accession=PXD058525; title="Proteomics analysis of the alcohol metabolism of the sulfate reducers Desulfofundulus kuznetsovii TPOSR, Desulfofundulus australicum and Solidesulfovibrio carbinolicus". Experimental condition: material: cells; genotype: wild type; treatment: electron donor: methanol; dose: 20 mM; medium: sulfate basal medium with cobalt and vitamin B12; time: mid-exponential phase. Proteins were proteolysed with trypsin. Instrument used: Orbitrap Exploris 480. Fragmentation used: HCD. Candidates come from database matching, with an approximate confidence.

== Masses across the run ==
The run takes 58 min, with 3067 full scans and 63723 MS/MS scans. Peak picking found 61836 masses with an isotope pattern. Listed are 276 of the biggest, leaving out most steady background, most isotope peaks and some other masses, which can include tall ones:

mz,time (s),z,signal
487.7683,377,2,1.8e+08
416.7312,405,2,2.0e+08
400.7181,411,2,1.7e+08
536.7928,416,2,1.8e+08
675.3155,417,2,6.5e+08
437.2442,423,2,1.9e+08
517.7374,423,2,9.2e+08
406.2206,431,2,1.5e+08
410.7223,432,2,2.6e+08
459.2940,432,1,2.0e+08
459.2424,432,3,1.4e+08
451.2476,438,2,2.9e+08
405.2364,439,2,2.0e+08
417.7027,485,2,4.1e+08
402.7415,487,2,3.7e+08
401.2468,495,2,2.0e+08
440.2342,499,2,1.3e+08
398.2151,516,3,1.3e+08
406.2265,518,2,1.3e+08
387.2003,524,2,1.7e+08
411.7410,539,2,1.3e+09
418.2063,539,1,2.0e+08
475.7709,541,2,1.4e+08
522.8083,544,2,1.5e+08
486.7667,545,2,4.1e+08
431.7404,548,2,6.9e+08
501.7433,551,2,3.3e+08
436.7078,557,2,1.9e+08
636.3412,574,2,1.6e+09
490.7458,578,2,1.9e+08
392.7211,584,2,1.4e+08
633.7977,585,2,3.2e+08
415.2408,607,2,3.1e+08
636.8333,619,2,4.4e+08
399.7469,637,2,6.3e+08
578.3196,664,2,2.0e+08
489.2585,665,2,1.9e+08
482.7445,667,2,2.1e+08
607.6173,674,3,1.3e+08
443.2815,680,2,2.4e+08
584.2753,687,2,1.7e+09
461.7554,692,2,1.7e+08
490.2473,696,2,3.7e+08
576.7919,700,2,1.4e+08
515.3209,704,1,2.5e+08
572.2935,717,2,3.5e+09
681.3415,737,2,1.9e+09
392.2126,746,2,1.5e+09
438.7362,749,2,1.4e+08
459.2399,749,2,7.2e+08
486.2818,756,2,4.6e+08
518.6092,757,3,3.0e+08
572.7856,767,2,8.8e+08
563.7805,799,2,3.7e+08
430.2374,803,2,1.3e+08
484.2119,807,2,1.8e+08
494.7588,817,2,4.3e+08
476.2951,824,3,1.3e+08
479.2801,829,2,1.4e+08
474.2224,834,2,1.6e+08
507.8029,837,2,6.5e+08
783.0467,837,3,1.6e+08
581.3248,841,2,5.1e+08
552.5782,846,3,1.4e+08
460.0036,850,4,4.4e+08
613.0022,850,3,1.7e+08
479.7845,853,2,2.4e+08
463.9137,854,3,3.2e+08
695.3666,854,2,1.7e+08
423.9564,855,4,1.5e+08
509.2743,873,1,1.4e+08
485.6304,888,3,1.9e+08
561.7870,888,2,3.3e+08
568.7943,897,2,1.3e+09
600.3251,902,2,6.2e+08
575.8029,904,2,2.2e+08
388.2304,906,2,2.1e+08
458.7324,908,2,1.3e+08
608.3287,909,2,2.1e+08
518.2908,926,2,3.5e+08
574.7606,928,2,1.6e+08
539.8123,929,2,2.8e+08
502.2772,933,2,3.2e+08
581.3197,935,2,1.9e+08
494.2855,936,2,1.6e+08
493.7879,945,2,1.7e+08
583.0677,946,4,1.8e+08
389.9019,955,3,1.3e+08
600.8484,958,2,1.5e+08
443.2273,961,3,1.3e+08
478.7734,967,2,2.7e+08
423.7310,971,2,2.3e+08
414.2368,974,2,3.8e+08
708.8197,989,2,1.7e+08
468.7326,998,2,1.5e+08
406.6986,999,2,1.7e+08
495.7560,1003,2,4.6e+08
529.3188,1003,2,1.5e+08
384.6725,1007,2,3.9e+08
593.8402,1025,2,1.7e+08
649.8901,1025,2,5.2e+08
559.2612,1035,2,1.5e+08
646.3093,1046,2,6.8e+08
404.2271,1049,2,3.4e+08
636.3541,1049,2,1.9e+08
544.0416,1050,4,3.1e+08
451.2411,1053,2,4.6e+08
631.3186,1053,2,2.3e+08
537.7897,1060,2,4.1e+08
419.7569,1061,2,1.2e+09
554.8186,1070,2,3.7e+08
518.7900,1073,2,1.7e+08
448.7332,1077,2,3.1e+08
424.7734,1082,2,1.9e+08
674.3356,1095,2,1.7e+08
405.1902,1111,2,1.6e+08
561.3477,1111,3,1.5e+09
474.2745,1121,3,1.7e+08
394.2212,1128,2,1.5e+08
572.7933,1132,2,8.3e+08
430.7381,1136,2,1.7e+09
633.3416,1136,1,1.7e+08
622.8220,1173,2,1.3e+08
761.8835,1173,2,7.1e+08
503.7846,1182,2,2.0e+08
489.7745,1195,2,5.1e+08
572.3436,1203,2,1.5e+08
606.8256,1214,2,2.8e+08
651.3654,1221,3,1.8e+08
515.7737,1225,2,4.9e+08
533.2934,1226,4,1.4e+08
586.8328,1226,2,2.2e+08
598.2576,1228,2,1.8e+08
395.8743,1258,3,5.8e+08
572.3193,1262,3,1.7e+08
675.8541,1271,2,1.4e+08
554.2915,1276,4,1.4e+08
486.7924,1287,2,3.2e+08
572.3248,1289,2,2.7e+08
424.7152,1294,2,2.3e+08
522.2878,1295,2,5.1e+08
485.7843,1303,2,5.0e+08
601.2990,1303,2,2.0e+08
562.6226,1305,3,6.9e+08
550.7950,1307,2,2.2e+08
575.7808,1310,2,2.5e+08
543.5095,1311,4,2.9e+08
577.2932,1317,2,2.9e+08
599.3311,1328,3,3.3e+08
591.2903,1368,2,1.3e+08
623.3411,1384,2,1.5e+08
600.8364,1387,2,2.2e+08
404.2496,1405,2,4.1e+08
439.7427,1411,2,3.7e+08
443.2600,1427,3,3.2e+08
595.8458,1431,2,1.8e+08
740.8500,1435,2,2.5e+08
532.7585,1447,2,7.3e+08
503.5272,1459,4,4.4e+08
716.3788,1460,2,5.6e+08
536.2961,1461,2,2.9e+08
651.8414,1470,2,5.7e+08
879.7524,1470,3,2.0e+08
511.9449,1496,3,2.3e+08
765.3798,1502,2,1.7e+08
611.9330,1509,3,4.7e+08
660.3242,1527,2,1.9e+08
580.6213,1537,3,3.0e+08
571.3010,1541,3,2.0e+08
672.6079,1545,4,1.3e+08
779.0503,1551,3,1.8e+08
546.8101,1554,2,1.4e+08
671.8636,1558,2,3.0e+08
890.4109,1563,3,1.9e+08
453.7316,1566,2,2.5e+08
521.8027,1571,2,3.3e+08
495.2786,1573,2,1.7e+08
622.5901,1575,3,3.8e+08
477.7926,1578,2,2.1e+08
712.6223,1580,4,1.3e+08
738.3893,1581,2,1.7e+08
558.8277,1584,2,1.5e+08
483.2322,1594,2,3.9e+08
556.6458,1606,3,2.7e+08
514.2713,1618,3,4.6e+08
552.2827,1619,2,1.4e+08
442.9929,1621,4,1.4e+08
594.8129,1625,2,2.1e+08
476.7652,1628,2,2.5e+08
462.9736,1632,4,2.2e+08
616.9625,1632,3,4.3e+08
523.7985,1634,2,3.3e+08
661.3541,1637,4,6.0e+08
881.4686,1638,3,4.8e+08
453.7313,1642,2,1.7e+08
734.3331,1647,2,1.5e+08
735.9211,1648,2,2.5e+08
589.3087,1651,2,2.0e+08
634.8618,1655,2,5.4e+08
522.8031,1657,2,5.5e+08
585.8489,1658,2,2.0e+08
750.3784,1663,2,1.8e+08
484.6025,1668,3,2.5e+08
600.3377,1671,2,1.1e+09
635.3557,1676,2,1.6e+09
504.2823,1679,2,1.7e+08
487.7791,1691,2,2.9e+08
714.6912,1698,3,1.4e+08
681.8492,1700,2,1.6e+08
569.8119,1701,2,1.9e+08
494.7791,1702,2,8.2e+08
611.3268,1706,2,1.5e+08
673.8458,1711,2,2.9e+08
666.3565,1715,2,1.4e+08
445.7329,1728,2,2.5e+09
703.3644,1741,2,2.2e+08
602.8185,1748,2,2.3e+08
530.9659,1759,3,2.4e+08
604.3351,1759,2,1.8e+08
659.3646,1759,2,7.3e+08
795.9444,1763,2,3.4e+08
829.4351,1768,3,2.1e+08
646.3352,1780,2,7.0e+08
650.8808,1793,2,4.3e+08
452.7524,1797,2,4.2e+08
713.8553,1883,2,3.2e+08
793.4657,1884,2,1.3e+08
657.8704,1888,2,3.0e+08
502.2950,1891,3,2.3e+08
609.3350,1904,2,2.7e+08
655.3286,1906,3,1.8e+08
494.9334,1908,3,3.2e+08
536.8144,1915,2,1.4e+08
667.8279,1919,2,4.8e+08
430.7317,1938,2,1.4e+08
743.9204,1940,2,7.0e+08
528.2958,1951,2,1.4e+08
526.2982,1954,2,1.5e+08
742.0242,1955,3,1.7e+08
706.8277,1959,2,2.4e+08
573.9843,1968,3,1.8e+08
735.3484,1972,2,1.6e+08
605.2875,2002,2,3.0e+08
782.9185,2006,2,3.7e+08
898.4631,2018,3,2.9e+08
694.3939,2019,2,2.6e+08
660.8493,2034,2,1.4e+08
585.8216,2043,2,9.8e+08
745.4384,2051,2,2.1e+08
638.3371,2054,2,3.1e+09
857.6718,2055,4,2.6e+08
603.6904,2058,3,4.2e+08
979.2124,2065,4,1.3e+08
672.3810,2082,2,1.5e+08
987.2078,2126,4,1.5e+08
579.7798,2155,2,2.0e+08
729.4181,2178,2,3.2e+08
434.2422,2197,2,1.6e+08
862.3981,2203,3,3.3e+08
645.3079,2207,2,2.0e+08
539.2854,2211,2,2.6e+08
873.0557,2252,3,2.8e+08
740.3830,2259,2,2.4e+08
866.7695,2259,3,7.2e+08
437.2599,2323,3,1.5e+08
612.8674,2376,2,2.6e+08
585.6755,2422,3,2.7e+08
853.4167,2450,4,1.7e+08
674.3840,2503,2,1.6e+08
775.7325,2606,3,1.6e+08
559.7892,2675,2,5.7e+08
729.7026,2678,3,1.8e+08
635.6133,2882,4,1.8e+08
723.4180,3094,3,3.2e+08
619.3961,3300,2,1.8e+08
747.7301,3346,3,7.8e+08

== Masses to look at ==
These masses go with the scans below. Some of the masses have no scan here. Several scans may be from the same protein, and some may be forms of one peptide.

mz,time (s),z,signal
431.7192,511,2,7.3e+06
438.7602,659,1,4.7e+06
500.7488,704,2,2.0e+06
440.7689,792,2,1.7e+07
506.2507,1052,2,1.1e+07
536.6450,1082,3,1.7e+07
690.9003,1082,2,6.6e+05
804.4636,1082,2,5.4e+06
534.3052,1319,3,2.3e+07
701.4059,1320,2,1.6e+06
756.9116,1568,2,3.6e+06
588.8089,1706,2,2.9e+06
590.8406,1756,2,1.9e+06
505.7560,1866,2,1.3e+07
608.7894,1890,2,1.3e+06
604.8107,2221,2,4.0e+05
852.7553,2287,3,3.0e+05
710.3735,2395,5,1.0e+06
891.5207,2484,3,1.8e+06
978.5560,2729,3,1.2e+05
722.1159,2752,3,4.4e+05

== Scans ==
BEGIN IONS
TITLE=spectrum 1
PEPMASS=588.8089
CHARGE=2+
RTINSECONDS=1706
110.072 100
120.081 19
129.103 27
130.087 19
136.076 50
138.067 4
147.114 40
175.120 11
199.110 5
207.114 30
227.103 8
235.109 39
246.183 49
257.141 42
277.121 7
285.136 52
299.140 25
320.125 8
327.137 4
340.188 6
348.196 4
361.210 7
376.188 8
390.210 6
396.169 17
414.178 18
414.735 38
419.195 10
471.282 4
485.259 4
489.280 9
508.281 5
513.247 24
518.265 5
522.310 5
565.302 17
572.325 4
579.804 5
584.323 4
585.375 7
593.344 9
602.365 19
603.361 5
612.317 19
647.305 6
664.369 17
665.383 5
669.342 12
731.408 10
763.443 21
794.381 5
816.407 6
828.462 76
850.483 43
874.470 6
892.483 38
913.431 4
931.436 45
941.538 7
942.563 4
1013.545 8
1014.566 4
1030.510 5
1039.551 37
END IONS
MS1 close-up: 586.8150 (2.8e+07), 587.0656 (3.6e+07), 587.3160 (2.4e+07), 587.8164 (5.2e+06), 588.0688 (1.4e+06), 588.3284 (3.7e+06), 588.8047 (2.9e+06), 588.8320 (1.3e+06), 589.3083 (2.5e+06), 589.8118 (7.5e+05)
Ranked matches: {"HFEVVGFDVK": 0.99}
Assigned peaks: 110.07 Imm-H, 285.14 b(2), 246.18 y(2), 931.44 b(8), 257.14 a(2), 147.11 y(1), 892.48 y(8), 1039.55 y(9), 129.10 y(1)-H2O, 513.25 b(4), 763.44 y(7), 130.09 y(1)-NH3, 120.08 Imm-F, 612.32 b(5), 414.18 b(3), 565.30 y(5), 664.37 y(6), 396.17 b(3)-H2O, 669.34 b(6), 419.20 internal-VGFD, 320.13 internal-GFD, 376.19 internal-FEV, 361.21 y(3), 277.12 internal-FE, 874.47 y(8)-H2O, 816.41 b(7), 1030.51 b(9), 579.80 prec-H2O++, 508.28 y(4), 913.43 b(8)-H2O, 584.32 a(5)

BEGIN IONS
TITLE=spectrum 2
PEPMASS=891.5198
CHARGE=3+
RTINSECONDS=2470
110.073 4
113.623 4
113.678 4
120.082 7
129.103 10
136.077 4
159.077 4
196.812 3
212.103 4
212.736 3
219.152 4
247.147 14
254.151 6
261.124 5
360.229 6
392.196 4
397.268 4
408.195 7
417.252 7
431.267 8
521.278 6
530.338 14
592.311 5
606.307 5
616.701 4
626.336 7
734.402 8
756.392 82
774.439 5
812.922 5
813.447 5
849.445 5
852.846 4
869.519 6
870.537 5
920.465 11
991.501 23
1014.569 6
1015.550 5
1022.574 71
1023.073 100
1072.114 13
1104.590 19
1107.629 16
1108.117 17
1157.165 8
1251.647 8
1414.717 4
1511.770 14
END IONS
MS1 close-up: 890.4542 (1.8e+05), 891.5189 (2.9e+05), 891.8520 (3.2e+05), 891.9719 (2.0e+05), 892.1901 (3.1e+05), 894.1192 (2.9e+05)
Ranked matches: {"VFIVAVPTPINANRVPDLGPLVGASR": 0.60}
Assigned peaks: 1023.07 y(20)++ isotope, 1022.57 y(20)++, 1107.63 y(22)++, 530.34 b(5), 247.15 b(2), 1072.11 y(21)++, 1157.17 y(23)++, 431.27 internal-FIVA, 120.08 Imm-F, 360.23 b(3), 869.52 y(9), 219.15 a(2)

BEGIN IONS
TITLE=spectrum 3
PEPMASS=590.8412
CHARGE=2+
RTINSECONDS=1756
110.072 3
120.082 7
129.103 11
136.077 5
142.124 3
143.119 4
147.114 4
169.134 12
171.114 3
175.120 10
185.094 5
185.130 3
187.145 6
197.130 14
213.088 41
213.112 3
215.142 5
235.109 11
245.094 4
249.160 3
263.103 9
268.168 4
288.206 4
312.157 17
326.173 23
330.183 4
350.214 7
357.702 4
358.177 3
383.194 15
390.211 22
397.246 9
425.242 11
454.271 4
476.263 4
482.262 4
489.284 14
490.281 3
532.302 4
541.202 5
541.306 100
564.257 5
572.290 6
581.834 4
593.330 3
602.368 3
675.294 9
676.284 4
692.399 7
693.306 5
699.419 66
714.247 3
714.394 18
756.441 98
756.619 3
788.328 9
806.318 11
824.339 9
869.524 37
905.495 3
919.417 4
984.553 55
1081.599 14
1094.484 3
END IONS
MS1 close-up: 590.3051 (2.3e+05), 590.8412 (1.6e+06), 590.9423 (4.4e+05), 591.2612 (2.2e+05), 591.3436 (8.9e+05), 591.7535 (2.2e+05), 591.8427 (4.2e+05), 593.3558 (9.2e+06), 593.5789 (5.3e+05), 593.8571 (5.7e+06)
Ranked matches: {"VPDLGPLVGASR": 0.99}
Assigned peaks: 541.31 y(11)++, 756.44 y(8), 699.42 y(7), 984.55 y(10), 213.09 internal-PD, 869.52 y(9), 326.17 internal-PDL, 390.21 y(4), 312.16 b(3), 383.19 internal-PDLG, 489.28 y(5), 197.13 b(2), 1081.60 y(11), 169.13 a(2), 425.24 b(4), 175.12 y(1), 397.25 a(4), 692.40 b(7), 350.21 y(7)++, 185.09 internal-PD-CO, 482.26 b(5), 532.30 y(11)-H2O++, 454.27 a(5), 581.83 prec-H2O++, 268.17 internal-LGP, 143.12 internal-LG-CO, 593.33 internal-PDLGPL, 171.11 internal-LG, 602.37 y(6)

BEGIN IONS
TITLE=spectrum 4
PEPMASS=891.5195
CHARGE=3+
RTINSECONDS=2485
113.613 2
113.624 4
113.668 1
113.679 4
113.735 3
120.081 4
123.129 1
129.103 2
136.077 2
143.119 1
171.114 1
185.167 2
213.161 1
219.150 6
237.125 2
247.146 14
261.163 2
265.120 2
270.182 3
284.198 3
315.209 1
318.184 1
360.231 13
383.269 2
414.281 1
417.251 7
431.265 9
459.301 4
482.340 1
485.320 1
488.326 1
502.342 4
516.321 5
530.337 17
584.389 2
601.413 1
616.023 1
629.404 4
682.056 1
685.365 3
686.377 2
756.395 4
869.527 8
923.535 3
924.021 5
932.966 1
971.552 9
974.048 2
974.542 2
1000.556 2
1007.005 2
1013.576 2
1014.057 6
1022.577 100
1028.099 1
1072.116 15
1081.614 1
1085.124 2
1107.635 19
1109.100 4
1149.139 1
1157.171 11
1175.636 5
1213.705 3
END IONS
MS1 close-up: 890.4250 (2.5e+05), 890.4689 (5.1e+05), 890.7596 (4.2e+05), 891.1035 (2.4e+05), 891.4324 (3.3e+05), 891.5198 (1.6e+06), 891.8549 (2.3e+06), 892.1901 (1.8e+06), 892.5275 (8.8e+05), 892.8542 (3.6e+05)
Ranked matches: {"VFIVAVPTPINANRVPDLGPLVGASR": 0.90}
Assigned peaks: 1022.58 y(20)++, 1107.64 y(22)++, 530.34 b(5), 1072.12 y(21)++, 247.15 b(2), 360.23 b(3), 1157.17 y(23)++, 431.27 internal-FIVA, 869.53 y(9), 219.15 a(2), 1014.06 y(20)-NH3++, 459.30 b(4), 502.34 a(5), 629.40 b(6), 120.08 Imm-F, 1213.71 y(24)++, 923.54 y(18)++, 284.20 internal-IVA, 270.18 internal-VAV, 974.54 y(19)++ isotope, 383.27 internal-IVAV, 185.17 internal-IV-CO, 1013.58 y(20)-H2O++, 974.05 y(19)++, 261.16 internal-FI, 171.11 internal-VA, 213.16 internal-IV, 143.12 internal-VA-CO, 601.41 a(6), 1081.61 y(11)

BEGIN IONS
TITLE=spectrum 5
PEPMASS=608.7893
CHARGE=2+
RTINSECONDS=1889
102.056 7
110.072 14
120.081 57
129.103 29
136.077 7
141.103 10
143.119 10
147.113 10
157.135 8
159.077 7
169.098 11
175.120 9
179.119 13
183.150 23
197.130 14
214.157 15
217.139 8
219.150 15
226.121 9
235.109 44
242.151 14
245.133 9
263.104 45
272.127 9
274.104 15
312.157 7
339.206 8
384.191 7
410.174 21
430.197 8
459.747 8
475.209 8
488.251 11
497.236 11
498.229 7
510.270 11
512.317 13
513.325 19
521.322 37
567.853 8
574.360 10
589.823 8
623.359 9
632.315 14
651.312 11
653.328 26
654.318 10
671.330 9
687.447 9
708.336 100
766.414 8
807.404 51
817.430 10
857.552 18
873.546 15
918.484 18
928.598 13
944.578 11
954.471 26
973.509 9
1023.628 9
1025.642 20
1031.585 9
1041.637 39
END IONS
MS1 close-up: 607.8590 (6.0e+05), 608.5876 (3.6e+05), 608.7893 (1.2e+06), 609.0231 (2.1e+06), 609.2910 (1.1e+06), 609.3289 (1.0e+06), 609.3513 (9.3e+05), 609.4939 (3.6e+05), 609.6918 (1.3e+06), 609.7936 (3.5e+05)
Ranked matches: {"DFFVGYSPER": 0.99}
Assigned peaks: 708.34 y(6), 120.08 Imm-F, 807.40 y(7), 263.10 b(2), 235.11 a(2), 954.47 y(8), 410.17 b(3), 488.25 y(4), 651.31 y(5), 175.12 y(1), 384.19 y(3)-NH3, 102.06 Imm-E, 136.08 Imm-Y

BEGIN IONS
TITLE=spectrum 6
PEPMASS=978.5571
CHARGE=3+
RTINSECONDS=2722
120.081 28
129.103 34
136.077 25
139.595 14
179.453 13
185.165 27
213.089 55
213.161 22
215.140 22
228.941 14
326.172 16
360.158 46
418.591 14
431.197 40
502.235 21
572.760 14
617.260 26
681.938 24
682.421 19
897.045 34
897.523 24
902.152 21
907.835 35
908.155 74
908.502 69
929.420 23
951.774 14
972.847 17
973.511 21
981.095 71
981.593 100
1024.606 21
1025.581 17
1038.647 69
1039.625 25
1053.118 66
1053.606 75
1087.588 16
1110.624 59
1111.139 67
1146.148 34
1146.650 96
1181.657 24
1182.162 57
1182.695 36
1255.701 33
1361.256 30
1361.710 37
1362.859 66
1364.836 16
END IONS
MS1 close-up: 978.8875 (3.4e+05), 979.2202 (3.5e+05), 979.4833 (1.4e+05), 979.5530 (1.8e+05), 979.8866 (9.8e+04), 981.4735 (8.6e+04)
Ranked matches: {"VLPDFAADGSPAPVAYPVKPIENLLLAR": 0.90}
Assigned peaks: 981.59 y(18)++ isotope, 981.10 y(18)++, 1038.65 y(9), 1053.12 y(20)++, 1362.86 y(12), 1110.62 y(21)++, 1182.16 y(23)++ isotope, 360.16 internal-PDF, 431.20 internal-PDFA, 907.84 y(26)+++, 1146.15 y(22)++, 897.05 y(16)++, 1361.26 y(26)++, 120.08 Imm-F, 185.17 a(2), 617.26 internal-PDFAAD, 136.08 Imm-Y, 681.94 y(12)++, 1181.66 y(23)++, 213.16 b(2), 502.24 internal-PDFAA, 1024.61 y(19)++, 682.42 y(6)-NH3, 326.17 internal-LPD

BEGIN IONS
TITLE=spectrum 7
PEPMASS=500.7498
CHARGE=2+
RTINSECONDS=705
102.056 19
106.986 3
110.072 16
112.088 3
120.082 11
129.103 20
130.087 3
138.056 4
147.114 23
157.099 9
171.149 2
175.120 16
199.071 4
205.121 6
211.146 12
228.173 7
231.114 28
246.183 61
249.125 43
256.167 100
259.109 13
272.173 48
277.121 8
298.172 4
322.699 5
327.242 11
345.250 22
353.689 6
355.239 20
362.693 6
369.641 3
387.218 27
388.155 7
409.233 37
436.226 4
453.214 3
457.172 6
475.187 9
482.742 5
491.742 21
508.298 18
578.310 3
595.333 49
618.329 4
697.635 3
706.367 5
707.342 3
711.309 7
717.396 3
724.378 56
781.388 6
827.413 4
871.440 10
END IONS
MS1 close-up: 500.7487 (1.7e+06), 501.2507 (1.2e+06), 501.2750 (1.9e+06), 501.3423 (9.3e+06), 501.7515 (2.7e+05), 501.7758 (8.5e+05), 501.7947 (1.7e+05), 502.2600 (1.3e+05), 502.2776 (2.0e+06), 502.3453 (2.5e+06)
Ranked matches: {"EFESVHPR": 0.99}
Assigned peaks: 724.38 y(6), 595.33 y(5), 272.17 y(2), 249.13 a(2), 409.23 y(3), 491.74 prec-H2O++, 102.06 a(1), 508.30 y(4), 175.12 y(1), 110.07 Imm-H, 259.11 b(2)-H2O, 120.08 Imm-F, 871.44 y(7), 475.19 b(4)-H2O, 277.12 b(2), 388.16 b(3)-H2O, 711.31 b(6)-H2O, 353.69 y(6)-H2O++, 362.69 y(6)++, 706.37 y(6)-H2O, 298.17 y(5)++, 436.23 y(7)++, 707.34 y(6)-NH3, 578.31 y(5)-NH3, 112.09 Imm-R-NH3, 453.21 internal-ESVH

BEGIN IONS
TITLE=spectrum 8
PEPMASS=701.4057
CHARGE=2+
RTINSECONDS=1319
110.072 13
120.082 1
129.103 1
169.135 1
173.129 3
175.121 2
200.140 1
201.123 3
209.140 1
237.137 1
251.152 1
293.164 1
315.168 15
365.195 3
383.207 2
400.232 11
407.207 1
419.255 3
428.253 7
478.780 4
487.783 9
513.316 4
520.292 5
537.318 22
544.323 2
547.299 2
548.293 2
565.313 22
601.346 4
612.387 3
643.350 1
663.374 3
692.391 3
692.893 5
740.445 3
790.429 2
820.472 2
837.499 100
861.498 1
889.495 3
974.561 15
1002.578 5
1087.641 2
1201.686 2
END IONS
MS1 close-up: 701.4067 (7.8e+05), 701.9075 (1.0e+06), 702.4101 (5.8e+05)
Ranked matches: {"SLNLHPQVIPAGR": 0.99}
Assigned peaks: 837.50 y(8), 565.31 b(5), 537.32 a(5), 974.56 y(9), 315.17 b(3), 110.07 Imm-H, 400.23 y(4), 487.78 y(9)++, 428.25 b(4), 692.89 prec-NH3++, 1002.58 b(9), 513.32 y(5), 601.35 y(11)++, 419.26 y(8)++, 889.50 b(8), 740.45 y(7), 612.39 y(6), 201.12 b(2), 173.13 a(2), 365.20 internal-NLH, 175.12 y(1), 544.32 y(10)++, 1201.69 y(11), 1087.64 y(10), 383.21 y(4)-NH3, 820.47 y(8)-NH3, 547.30 b(5)-H2O, 790.43 b(7), 251.15 internal-LH, 861.50 a(8)

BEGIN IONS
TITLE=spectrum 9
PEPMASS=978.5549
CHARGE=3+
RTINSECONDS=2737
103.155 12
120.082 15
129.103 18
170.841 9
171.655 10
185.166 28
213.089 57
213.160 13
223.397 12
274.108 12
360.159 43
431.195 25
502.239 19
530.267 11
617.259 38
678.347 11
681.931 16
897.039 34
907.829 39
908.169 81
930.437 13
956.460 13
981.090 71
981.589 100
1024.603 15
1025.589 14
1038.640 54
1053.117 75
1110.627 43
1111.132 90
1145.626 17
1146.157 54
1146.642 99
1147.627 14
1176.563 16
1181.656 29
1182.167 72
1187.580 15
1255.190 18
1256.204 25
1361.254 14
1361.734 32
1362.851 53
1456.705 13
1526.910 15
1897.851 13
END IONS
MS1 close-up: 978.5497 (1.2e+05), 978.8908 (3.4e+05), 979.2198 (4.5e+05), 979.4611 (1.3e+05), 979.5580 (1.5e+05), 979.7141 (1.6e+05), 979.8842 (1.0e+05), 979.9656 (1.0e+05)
The same precursor as scan 6 and at about the same time. Recurring here: scan 6's y(18)++, y(19)++, y(20)++, y(21)++, y(22)++, y(23)++, y(26)++ and y(26)+++.
Ranked matches: {"VLPDFAADGSPAPVAYPVKPIENLLLAR": 0.90}
Assigned peaks: 981.59 y(18)++ isotope, 1111.13 y(21)++ isotope, 908.17 y(26)+++ isotope, 1053.12 y(20)++, 1182.17 y(23)++ isotope, 981.09 y(18)++, 1038.64 y(9), 1146.16 y(22)++, 1362.85 y(12), 360.16 internal-PDF, 1110.63 y(21)++, 907.83 y(26)+++, 617.26 internal-PDFAAD, 897.04 y(16)++, 1181.66 y(23)++, 185.17 a(2), 431.20 internal-PDFA, 1255.19 y(24)++, 681.93 y(12)++, 1024.60 y(19)++, 120.08 Imm-F, 1361.25 y(26)++, 213.16 b(2)

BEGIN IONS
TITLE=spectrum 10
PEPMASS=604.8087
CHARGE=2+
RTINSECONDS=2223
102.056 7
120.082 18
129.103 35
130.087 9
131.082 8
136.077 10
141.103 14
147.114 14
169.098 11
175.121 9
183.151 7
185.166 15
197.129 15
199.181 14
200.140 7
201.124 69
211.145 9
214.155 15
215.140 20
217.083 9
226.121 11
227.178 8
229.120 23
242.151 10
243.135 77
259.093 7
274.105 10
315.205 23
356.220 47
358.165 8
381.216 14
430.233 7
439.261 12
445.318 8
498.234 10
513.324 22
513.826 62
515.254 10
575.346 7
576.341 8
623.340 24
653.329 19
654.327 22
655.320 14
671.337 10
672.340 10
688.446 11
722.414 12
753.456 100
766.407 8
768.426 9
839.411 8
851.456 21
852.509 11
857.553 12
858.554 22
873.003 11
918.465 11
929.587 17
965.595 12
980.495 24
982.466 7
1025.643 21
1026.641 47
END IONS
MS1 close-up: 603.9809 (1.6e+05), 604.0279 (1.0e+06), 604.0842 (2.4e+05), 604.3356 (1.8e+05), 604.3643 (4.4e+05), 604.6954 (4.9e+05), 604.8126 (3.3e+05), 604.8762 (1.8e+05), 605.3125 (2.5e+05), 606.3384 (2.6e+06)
Ranked matches: {"DLEEVLEYAK": 0.99}
Assigned peaks: 201.12 a(2), 129.10 y(1)-H2O, 980.50 y(8), 623.34 y(5), 229.12 b(2), 851.46 y(7), 381.22 y(3), 147.11 y(1), 722.41 y(6), 136.08 Imm-Y, 130.09 y(1)-NH3, 358.17 b(3), 200.14 y(2)-H2O, 102.06 Imm-E
Likely co-fragmented peptide: QLSADVGIPAGLIELGKK (3+), giving 242.15 b(2), 445.32 y(4), 671.34 b(7), 857.55 y(8), 1025.64 y(10)

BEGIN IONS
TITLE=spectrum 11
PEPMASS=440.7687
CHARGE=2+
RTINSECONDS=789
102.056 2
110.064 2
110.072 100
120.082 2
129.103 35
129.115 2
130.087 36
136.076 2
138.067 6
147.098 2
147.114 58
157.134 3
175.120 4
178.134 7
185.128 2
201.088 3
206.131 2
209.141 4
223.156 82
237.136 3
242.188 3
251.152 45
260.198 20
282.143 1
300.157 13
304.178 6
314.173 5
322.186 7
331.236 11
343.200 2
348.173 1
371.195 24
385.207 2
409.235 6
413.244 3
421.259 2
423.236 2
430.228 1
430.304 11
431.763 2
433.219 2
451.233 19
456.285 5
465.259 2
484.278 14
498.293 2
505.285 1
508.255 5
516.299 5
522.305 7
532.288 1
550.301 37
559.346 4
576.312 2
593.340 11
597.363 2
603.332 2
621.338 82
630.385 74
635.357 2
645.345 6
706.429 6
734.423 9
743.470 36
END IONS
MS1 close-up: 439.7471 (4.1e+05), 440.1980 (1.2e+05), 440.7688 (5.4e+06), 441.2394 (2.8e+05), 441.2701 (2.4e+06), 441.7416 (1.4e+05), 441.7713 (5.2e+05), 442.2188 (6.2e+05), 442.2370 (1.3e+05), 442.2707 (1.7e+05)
Ranked matches: {"HIAEVAIK": 0.99}
Assigned peaks: 110.07 Imm-H, 223.16 a(2), 621.34 b(6), 630.39 y(6), 147.11 y(1), 251.15 b(2), 550.30 b(5), 743.47 y(7), 130.09 y(1)-NH3, 129.10 y(1)-H2O, 371.20 internal-AEVA, 260.20 y(2), 451.23 b(4), 300.16 internal-AEV, 331.24 y(3), 593.34 a(6), 430.30 y(4), 734.42 b(7), 322.19 b(3), 522.31 a(5), 304.18 b(3)-H2O, 706.43 a(7), 314.17 internal-IAE, 559.35 y(5), 201.09 internal-AE, 242.19 y(2)-H2O, 413.24 internal-IAEV, 157.13 internal-IA-CO, 185.13 internal-IA, 423.24 a(4), 603.33 b(6)-H2O, 431.76 prec-H2O++, 102.06 Imm-E, 433.22 b(4)-H2O, 532.29 b(5)-H2O

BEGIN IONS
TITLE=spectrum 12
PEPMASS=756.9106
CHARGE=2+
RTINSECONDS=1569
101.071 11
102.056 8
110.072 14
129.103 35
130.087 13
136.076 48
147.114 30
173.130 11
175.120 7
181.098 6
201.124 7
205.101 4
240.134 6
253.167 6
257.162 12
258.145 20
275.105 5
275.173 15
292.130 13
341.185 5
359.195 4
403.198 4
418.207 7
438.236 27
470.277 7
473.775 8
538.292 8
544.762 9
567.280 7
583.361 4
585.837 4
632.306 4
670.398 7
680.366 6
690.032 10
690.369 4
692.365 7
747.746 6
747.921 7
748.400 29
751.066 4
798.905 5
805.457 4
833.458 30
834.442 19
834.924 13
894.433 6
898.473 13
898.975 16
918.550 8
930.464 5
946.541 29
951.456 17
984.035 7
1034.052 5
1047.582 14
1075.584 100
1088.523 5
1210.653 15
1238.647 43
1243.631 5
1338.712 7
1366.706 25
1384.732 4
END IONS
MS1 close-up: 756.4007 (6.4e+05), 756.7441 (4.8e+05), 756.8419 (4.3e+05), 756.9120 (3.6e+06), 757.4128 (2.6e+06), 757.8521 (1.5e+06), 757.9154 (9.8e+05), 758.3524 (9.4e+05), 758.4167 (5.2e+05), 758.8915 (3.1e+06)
Ranked matches: {"LRAELSYLEYQK": 0.99}
Assigned peaks: 1075.58 b(9), 136.08 Imm-Y, 1238.65 b(10), 129.10 y(1)-H2O, 147.11 y(1), 833.46 b(7), 748.40 prec-NH3++, 946.54 b(8), 438.24 y(3), 1366.71 b(11), 258.15 y(2)-NH3, 1210.65 a(10), 275.17 y(2), 1047.58 a(9), 292.13 internal-YQ, 130.09 y(1)-NH3, 257.16 y(2)-H2O, 173.13 internal-LS-CO, 101.07 Imm-Q, 918.55 a(8), 102.06 Imm-E, 473.78 b(8)++, 538.29 b(9)++, 567.28 y(4), 1338.71 a(11), 201.12 internal-LS, 670.40 b(6), 470.28 b(4), 680.37 y(5), 253.17 b(2)-NH3, 930.46 y(7), 1243.63 y(10), 805.46 a(7), 583.36 b(5)

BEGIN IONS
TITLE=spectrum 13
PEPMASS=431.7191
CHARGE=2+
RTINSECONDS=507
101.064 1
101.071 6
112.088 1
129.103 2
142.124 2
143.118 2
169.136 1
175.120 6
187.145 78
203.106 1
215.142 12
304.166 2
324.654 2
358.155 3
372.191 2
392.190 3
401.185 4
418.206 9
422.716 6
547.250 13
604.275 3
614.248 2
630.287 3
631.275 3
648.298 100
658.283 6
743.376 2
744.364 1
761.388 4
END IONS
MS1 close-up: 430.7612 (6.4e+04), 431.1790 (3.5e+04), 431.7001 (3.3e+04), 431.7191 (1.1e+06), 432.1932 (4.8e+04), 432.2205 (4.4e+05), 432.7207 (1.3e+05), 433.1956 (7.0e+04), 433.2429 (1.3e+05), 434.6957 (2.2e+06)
Ranked matches: {"TLTENER": 0.99}
Assigned peaks: 648.30 y(5), 187.15 a(2), 547.25 y(4), 215.14 b(2), 418.21 y(3), 175.12 y(1), 422.72 prec-H2O++, 761.39 y(6), 401.19 y(3)-NH3, 631.28 y(5)-NH3, 630.29 y(5)-H2O, 304.17 y(2), 372.19 y(6)-H2O++, 743.38 y(6)-H2O, 324.65 y(5)++, 112.09 Imm-R-NH3, 744.36 y(6)-NH3

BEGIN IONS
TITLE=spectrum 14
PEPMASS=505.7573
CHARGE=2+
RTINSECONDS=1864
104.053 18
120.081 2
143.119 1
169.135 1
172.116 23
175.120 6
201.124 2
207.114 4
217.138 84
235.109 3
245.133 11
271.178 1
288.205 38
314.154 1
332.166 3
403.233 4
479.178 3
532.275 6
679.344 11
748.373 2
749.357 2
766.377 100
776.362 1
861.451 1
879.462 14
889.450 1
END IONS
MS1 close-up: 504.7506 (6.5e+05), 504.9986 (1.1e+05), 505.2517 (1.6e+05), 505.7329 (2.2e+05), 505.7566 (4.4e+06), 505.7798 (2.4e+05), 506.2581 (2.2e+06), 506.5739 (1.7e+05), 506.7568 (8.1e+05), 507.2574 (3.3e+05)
Ranked matches: {"MISFEDIR": 0.99}
Assigned peaks: 766.38 y(6), 217.14 a(2), 288.21 y(2), 104.05 Imm-M, 879.46 y(7), 245.13 b(2), 679.34 y(5), 175.12 y(1), 532.28 y(4), 207.11 internal-SF-CO, 403.23 y(3), 235.11 internal-SF, 479.18 internal-SFED, 332.17 b(3), 120.08 Imm-F, 201.12 internal-IS, 749.36 y(6)-NH3, 748.37 y(6)-H2O, 271.18 y(2)-NH3, 861.45 y(7)-H2O, 314.15 b(3)-H2O

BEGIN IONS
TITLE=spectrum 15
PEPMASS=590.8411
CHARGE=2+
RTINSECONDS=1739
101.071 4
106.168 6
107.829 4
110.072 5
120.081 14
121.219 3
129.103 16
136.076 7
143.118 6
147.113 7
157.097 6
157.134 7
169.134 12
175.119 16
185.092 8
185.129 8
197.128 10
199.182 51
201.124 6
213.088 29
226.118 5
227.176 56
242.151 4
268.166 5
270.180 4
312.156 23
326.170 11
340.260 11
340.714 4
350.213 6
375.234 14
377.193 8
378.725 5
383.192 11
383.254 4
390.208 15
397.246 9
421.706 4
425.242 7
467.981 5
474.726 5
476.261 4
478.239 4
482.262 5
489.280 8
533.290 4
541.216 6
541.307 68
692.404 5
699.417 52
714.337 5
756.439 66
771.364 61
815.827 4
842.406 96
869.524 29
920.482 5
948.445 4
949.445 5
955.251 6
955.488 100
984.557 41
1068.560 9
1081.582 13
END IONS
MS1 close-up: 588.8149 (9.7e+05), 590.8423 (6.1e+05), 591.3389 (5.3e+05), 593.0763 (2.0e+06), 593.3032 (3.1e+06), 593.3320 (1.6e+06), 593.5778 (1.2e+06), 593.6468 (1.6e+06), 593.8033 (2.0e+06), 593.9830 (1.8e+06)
The same precursor as scan 3 and at about the same time. Recurring here: scan 3's y(4), y(5), y(7), y(7)++, y(8), y(9), y(10) and y(11)++.
Ranked matches: {"VPDLGPLVGASR": 0.99}
Assigned peaks: 541.31 y(11)++, 756.44 y(8), 699.42 y(7), 984.56 y(10), 869.52 y(9), 312.16 b(3), 175.12 y(1), 390.21 y(4), 169.13 a(2), 326.17 internal-PDL, 383.19 internal-PDLG, 197.13 b(2), 397.25 a(4), 489.28 y(5), 425.24 b(4), 350.21 y(7)++, 692.40 b(7), 482.26 b(5), 268.17 internal-LGP, 378.73 y(8)++, 270.18 internal-LVG

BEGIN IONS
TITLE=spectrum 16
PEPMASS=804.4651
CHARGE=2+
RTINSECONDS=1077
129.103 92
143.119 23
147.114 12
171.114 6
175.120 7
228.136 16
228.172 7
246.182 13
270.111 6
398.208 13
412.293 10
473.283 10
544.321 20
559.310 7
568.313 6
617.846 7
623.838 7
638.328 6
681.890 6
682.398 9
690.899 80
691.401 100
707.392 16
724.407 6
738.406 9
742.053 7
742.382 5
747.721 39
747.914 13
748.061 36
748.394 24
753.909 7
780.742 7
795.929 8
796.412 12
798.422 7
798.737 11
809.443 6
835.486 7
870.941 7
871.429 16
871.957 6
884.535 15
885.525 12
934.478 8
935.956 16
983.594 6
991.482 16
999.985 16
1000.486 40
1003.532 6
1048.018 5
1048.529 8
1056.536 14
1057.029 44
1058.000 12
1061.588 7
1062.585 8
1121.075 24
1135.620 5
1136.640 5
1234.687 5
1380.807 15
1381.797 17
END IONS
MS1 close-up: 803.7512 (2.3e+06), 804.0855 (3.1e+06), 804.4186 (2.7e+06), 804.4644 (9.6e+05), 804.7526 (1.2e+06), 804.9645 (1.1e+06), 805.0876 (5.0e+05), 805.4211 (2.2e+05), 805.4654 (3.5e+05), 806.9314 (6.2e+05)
Ranked matches: {"INPGDKVHTLSTVVK": 0.90}
Assigned peaks: 691.40 y(13)++ isotope, 129.10 y(1)-H2O, 690.90 y(13)++, 228.14 b(2), 884.54 y(8), 1380.81 y(13), 246.18 y(2), 747.91 y(14)++, 147.11 y(1), 682.40 y(13)-NH3++, 623.84 b(12)-NH3++, 228.17 y(2)-H2O, 724.41 b(7), 983.59 y(9), 681.89 y(13)-H2O++

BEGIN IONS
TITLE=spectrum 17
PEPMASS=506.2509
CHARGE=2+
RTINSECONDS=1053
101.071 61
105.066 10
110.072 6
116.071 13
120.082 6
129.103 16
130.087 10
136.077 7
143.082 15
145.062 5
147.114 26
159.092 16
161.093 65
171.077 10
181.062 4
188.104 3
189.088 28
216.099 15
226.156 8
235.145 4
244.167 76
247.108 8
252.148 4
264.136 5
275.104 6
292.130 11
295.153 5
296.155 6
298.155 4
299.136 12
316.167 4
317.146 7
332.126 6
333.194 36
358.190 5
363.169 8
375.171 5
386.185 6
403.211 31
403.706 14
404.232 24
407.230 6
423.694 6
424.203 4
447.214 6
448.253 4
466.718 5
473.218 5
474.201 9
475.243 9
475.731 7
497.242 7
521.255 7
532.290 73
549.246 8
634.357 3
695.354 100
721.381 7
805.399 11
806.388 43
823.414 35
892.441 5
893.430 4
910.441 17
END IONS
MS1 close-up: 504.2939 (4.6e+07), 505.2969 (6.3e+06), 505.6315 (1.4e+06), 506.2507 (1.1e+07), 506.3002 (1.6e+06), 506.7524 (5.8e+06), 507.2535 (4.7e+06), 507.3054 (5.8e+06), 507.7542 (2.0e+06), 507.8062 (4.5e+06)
Ranked matches: {"TSQYGAAWK": 0.99}
Assigned peaks: 695.35 y(6), 532.29 y(5), 161.09 a(2), 101.07 Imm-Q, 806.39 y(7)-NH3, 333.19 y(2), 823.41 y(7), 189.09 b(2), 147.11 y(1), 404.23 y(3), 910.44 y(8), 129.10 y(1)-H2O, 159.09 Imm-W, 216.10 internal-SQ, 143.08 internal-AA, 299.14 b(3)-H2O, 292.13 internal-QY, 130.09 y(1)-NH3, 171.08 b(2)-H2O, 363.17 internal-YGAA, 317.15 b(3), 497.24 prec-H2O++, 136.08 Imm-Y, 386.19 internal-GAAW, 447.21 y(8)-NH3++, 892.44 y(8)-H2O, 264.14 internal-QY-CO, 316.17 y(2)-NH3, 188.10 internal-SQ-CO

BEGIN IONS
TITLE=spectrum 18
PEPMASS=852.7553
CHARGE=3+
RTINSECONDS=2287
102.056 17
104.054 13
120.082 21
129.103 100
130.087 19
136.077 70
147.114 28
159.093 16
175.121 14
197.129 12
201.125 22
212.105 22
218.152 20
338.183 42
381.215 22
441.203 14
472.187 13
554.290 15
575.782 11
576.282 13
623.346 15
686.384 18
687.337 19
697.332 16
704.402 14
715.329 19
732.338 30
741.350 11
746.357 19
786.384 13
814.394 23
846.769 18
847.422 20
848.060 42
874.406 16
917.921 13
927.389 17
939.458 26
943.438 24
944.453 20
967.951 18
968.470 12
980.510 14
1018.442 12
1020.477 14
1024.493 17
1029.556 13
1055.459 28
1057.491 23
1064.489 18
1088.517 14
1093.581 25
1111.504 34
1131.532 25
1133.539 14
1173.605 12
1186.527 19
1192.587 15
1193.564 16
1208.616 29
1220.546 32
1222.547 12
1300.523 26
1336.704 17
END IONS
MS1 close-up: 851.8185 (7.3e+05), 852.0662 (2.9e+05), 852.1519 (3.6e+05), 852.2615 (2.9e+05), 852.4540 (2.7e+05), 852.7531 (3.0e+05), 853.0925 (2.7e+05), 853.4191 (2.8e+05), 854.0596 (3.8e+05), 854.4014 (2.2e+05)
Against scan 10, the neutral mass is about 1347.64 Da heavier. Shared peaks include that scan's y(1), y(3), y(5) and y(8).
Ranked matches: {"RYMYTVENYKDLEEVLEYAK": 0.99}
Assigned peaks: 129.10 y(1)-H2O, 136.08 Imm-Y, 1220.55 b(9), 732.34 b(11)++, 1208.62 y(10), 147.11 y(1), 1093.58 y(9), 943.44 b(7), 814.39 b(6), 1057.49 b(8), 201.13 y(2)-NH3, 381.22 y(3), 218.15 y(2), 687.34 a(5), 715.33 b(5), 130.09 y(1)-NH3, 1336.70 y(11), 102.06 Imm-E, 623.35 y(5), 1088.52 b(17)++, 980.51 y(8), 704.40 y(6)-H2O, 917.92 b(14)++, 104.05 Imm-M
Likely co-fragmented peptide: SDQSRLDSELKNMQDMVEDYR (3+), giving 175.12 y(1), 338.18 y(2), 927.39 y(7), 1018.44 b(9), 1055.46 y(8), 1131.53 b(10)

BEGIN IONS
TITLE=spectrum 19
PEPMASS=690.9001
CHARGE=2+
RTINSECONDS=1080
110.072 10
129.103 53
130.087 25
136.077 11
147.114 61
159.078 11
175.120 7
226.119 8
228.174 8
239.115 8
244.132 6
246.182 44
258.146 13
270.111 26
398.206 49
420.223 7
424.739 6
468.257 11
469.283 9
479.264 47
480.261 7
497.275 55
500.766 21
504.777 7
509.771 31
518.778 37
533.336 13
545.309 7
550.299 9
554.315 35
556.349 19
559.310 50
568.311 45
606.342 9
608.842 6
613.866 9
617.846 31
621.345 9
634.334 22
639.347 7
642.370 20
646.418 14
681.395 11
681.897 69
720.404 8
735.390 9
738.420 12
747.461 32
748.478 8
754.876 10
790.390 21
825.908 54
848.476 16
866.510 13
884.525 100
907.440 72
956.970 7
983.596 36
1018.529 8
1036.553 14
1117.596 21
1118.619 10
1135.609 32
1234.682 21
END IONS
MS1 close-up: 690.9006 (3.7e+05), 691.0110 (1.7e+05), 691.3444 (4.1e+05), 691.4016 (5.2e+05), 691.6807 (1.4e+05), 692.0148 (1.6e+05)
Relative to scan 16, the neutral mass is about 227.13 Da lighter. The two peak together, so the shorter may have broken off the longer in the ion source. Shared peaks include scan 16's y(1), y(2), y(8) and y(9). Shifted by that mass: that scan's b(7) to 497.28 (b(5) here).
Ranked matches: {"PGDKVHTLSTVVK": 0.99}
Assigned peaks: 884.53 y(8), 681.90 prec-H2O++, 147.11 y(1), 497.28 b(5), 129.10 y(1)-H2O, 559.31 b(11)-H2O++, 398.21 b(4), 479.26 b(5)-H2O, 568.31 b(11)++, 246.18 y(2), 518.78 b(10)++, 983.60 y(9), 1135.61 b(11), 747.46 y(7), 617.85 b(12)++, 509.77 b(10)-H2O++, 270.11 b(3), 130.09 y(1)-NH3, 634.33 b(6), 1234.68 b(12), 1117.60 b(11)-H2O, 642.37 y(12)++, 556.35 y(10)++, 848.48 b(8), 1036.55 b(10), 646.42 y(6), 533.34 y(5), 866.51 y(8)-H2O, 468.26 b(9)++, 110.07 Imm-H, 613.87 y(11)++, 735.39 b(7), 606.34 a(6), 469.28 a(5), 1018.53 b(10)-H2O, 228.17 y(2)-H2O, 239.12 internal-HT, 480.26 internal-DKVH, 424.74 b(8)++, 608.84 b(12)-H2O++, 244.13 internal-DK

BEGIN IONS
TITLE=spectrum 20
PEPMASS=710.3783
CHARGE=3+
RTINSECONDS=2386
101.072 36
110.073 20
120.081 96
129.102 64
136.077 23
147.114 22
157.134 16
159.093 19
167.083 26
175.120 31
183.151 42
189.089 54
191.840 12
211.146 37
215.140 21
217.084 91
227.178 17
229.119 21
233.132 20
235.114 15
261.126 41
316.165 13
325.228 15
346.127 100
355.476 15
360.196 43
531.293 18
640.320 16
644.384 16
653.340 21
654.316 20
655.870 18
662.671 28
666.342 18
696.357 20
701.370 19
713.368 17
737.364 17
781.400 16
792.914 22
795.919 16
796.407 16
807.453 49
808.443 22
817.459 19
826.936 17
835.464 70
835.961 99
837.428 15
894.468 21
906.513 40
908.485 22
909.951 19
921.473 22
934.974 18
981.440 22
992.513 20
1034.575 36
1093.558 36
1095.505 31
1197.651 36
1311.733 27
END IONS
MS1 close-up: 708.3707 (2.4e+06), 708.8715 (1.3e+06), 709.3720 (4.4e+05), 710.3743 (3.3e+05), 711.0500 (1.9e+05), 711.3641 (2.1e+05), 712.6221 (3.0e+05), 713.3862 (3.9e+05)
Ranked matches: {"SEEIPYVLYQVGVSNFKR isolated at M+1": 0.99}
Assigned peaks: 346.13 b(3), 835.96 y(14)++ isotope, 120.08 Imm-F, 217.08 b(2), 835.46 y(14)++, 189.09 a(2), 807.45 y(7), 360.20 internal-PYV, 906.51 y(8), 101.07 Imm-Q, 1034.58 y(9), 1197.65 y(10), 175.12 y(1), 136.08 Imm-Y, 655.87 y(11)++

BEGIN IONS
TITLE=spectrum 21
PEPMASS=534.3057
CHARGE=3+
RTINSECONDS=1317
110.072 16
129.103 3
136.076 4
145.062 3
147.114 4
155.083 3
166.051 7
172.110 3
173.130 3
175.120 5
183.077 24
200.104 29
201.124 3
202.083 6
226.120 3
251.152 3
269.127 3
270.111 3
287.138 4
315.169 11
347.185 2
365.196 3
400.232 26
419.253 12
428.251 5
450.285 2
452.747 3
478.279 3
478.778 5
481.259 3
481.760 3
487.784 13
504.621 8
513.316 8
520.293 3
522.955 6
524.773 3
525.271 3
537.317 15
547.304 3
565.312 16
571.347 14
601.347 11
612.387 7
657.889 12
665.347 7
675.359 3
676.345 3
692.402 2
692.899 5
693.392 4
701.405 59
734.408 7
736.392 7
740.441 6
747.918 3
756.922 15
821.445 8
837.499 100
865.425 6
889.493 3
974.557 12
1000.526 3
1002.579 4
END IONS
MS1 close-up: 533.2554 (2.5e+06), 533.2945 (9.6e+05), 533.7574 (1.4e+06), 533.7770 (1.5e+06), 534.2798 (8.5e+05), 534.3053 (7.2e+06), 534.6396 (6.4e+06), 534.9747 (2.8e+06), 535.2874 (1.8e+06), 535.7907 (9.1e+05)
Against scan 8, the neutral mass is about 199.10 Da heavier. The two peak together, so the shorter may have broken off the longer in the ion source. The peaks in common include scan 8's y(4), y(5), y(6), y(7), y(8), y(8)++, y(9) and y(9)++.
Ranked matches: {"AQSLNLHPQVIPAGR": 0.99}
Assigned peaks: 837.50 y(8), 701.41 y(13)++, 200.10 b(2), 400.23 y(4), 183.08 b(2)-NH3, 110.07 Imm-H, 756.92 y(14)-NH3++, 487.78 y(9)++, 419.25 y(8)++, 974.56 y(9), 657.89 y(12)++, 315.17 internal-SLN, 601.35 b(11)++, 513.32 y(5), 612.39 y(6), 740.44 y(7), 428.25 internal-SLNL, 175.12 y(1), 287.14 b(3), 172.11 a(2), 201.12 internal-SL, 226.12 internal-PQ, 251.15 internal-LH, 478.28 internal-LNLH, 269.13 b(3)-H2O, 365.20 internal-NLH, 173.13 internal-SL-CO, 270.11 b(3)-NH3, 692.40 y(13)-H2O++

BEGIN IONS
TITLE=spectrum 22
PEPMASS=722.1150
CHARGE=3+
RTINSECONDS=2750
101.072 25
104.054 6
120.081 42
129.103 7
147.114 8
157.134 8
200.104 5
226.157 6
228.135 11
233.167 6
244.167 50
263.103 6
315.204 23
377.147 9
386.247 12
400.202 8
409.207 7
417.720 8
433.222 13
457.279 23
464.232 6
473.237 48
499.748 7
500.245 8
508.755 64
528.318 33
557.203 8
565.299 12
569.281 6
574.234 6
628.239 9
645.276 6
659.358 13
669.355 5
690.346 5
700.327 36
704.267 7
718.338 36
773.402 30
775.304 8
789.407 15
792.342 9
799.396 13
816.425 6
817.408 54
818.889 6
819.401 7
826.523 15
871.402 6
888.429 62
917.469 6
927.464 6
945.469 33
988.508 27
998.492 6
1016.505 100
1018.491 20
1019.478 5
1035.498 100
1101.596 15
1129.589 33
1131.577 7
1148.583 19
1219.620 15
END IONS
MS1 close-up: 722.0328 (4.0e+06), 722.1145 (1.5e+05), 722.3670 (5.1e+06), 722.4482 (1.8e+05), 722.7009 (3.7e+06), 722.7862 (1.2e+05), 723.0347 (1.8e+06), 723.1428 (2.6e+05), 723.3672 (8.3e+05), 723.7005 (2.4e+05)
Ranked matches: no confident match
A peptide near this m/z would explain some peaks: EFRPGMVQAIFDNMAAAAPK (3+), giving 147.11 y(1), 244.17 y(2), 315.20 y(3), 433.22 b(3), 457.28 y(5), 528.32 y(6), 659.36 y(7), 718.34 b(6), 773.40 y(8), 817.41 b(7), 888.43 y(9), 1016.51 b(9), 1035.50 y(10), 1129.59 b(10), 1148.58 y(11), 1219.62 y(12)

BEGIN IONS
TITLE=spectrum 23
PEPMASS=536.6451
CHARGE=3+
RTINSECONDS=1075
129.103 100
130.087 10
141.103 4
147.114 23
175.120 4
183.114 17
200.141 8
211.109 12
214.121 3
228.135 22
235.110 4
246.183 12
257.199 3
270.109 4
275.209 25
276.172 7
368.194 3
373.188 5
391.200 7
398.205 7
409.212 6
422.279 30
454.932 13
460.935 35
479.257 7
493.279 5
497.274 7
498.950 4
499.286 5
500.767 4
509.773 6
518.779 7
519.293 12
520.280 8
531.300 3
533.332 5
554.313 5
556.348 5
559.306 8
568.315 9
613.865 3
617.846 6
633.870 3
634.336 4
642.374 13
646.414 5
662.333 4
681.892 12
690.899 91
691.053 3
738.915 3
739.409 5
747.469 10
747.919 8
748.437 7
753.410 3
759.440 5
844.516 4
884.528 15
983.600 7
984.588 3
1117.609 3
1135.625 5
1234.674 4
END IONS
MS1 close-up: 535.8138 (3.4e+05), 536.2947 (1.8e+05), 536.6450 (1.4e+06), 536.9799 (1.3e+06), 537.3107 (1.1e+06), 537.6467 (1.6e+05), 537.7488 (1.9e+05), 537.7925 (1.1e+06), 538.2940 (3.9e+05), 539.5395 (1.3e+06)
Same neutral mass as scan 16, at another charge and at about the same time. The peaks in common include that scan's b(2), y(1), y(2), y(8), y(9), y(13)++ and y(14)++.
Ranked matches: {"INPGDKVHTLSTVVK": 0.99}
Assigned peaks: 129.10 y(1)-H2O, 690.90 y(13)++, 460.94 y(13)+++, 147.11 y(1), 228.14 b(2), 884.53 y(8), 642.37 y(12)++, 681.89 y(13)-H2O++, 246.18 y(2), 211.11 b(2)-NH3, 130.09 y(1)-NH3, 747.47 y(7), 200.14 a(2), 747.92 y(14)++, 497.27 internal-PGDKV, 983.60 y(9), 398.21 internal-PGDK, 646.41 y(6), 739.41 y(14)-NH3++, 533.33 y(5), 556.35 y(10)++, 499.29 y(14)+++ isotope, 634.34 internal-PGDKVH, 270.11 internal-PGD, 498.95 y(14)+++, 738.92 y(14)-H2O++, 613.87 y(11)++

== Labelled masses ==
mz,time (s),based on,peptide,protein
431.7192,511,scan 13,TLTENER,Outer membrane protein assembly factor BamD (A0A4V0YQV4)
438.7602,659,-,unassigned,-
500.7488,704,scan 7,EFESVHPR,Outer membrane protein assembly factor BamD (A0A4V0YQV4)
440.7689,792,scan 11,HIAEVAIK,Nucleotide sugar dehydrogenase (A0A4V0YQI9)
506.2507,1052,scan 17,TSQYGAAWK,Outer membrane protein assembly factor BamD (A0A4V0YQV4)
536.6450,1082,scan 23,INPGDKVHTLSTVVK,Nucleotide sugar dehydrogenase (A0A4V0YQI9)
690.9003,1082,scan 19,PGDKVHTLSTVVK,Nucleotide sugar dehydrogenase (A0A4V0YQI9)
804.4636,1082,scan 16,INPGDKVHTLSTVVK,Nucleotide sugar dehydrogenase (A0A4V0YQI9)
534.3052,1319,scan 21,AQSLNLHPQVIPAGR,Nucleotide sugar dehydrogenase (A0A4V0YQI9)
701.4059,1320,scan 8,SLNLHPQVIPAGR,Nucleotide sugar dehydrogenase (A0A4V0YQI9)
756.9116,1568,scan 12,LRAELSYLEYQK,Outer membrane protein assembly factor BamD (A0A4V0YQV4)
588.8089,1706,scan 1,HFEVVGFDVK,Nucleotide sugar dehydrogenase (A0A4V0YQI9)
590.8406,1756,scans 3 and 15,VPDLGPLVGASR,Nucleotide sugar dehydrogenase (A0A4V0YQI9)
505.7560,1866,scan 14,MISFEDIR,Nucleotide sugar dehydrogenase (A0A4V0YQI9)
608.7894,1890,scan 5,DFFVGYSPER,Nucleotide sugar dehydrogenase (A0A4V0YQI9)
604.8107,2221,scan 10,DLEEVLEYAK,Outer membrane protein assembly factor BamD (A0A4V0YQV4)
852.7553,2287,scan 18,RYMYTVENYKDLEEVLEYAK,Outer membrane protein assembly factor BamD (A0A4V0YQV4)
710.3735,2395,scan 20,SEEIPYVLYQVGVSNFKR isolated at M+1,Outer membrane protein assembly factor BamD (A0A4V0YQV4)
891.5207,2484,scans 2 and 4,VFIVAVPTPINANRVPDLGPLVGASR,Nucleotide sugar dehydrogenase (A0A4V0YQI9)
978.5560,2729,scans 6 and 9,VLPDFAADGSPAPVAYPVKPIENLLLAR,Pyridine nucleotide-disulfide oxidoreductase (A0A4P6HQ13)
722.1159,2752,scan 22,unassigned,-

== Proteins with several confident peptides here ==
- Scans 1, 3, 4, 5, 8, 11, 14, 15, 16, 19, 21 and 23: 10 peptides of Nucleotide sugar dehydrogenase (C3Y92_04080, A0A4V0YQI9, Solidesulfovibrio carbinolicus). These scans cover residues 1-8, 33-42, 83-108, 150-174, 277-291 and 300-307 of its 437 residues. Scan 2 may belong here too.
- Scans 7, 10, 12, 13, 17, 18 and 20: 7 peptides of Outer membrane protein assembly factor BamD (C3Y92_10390, A0A4V0YQV4, Solidesulfovibrio carbinolicus). These scans cover residues 99-124 and 183-230 of its 245 residues.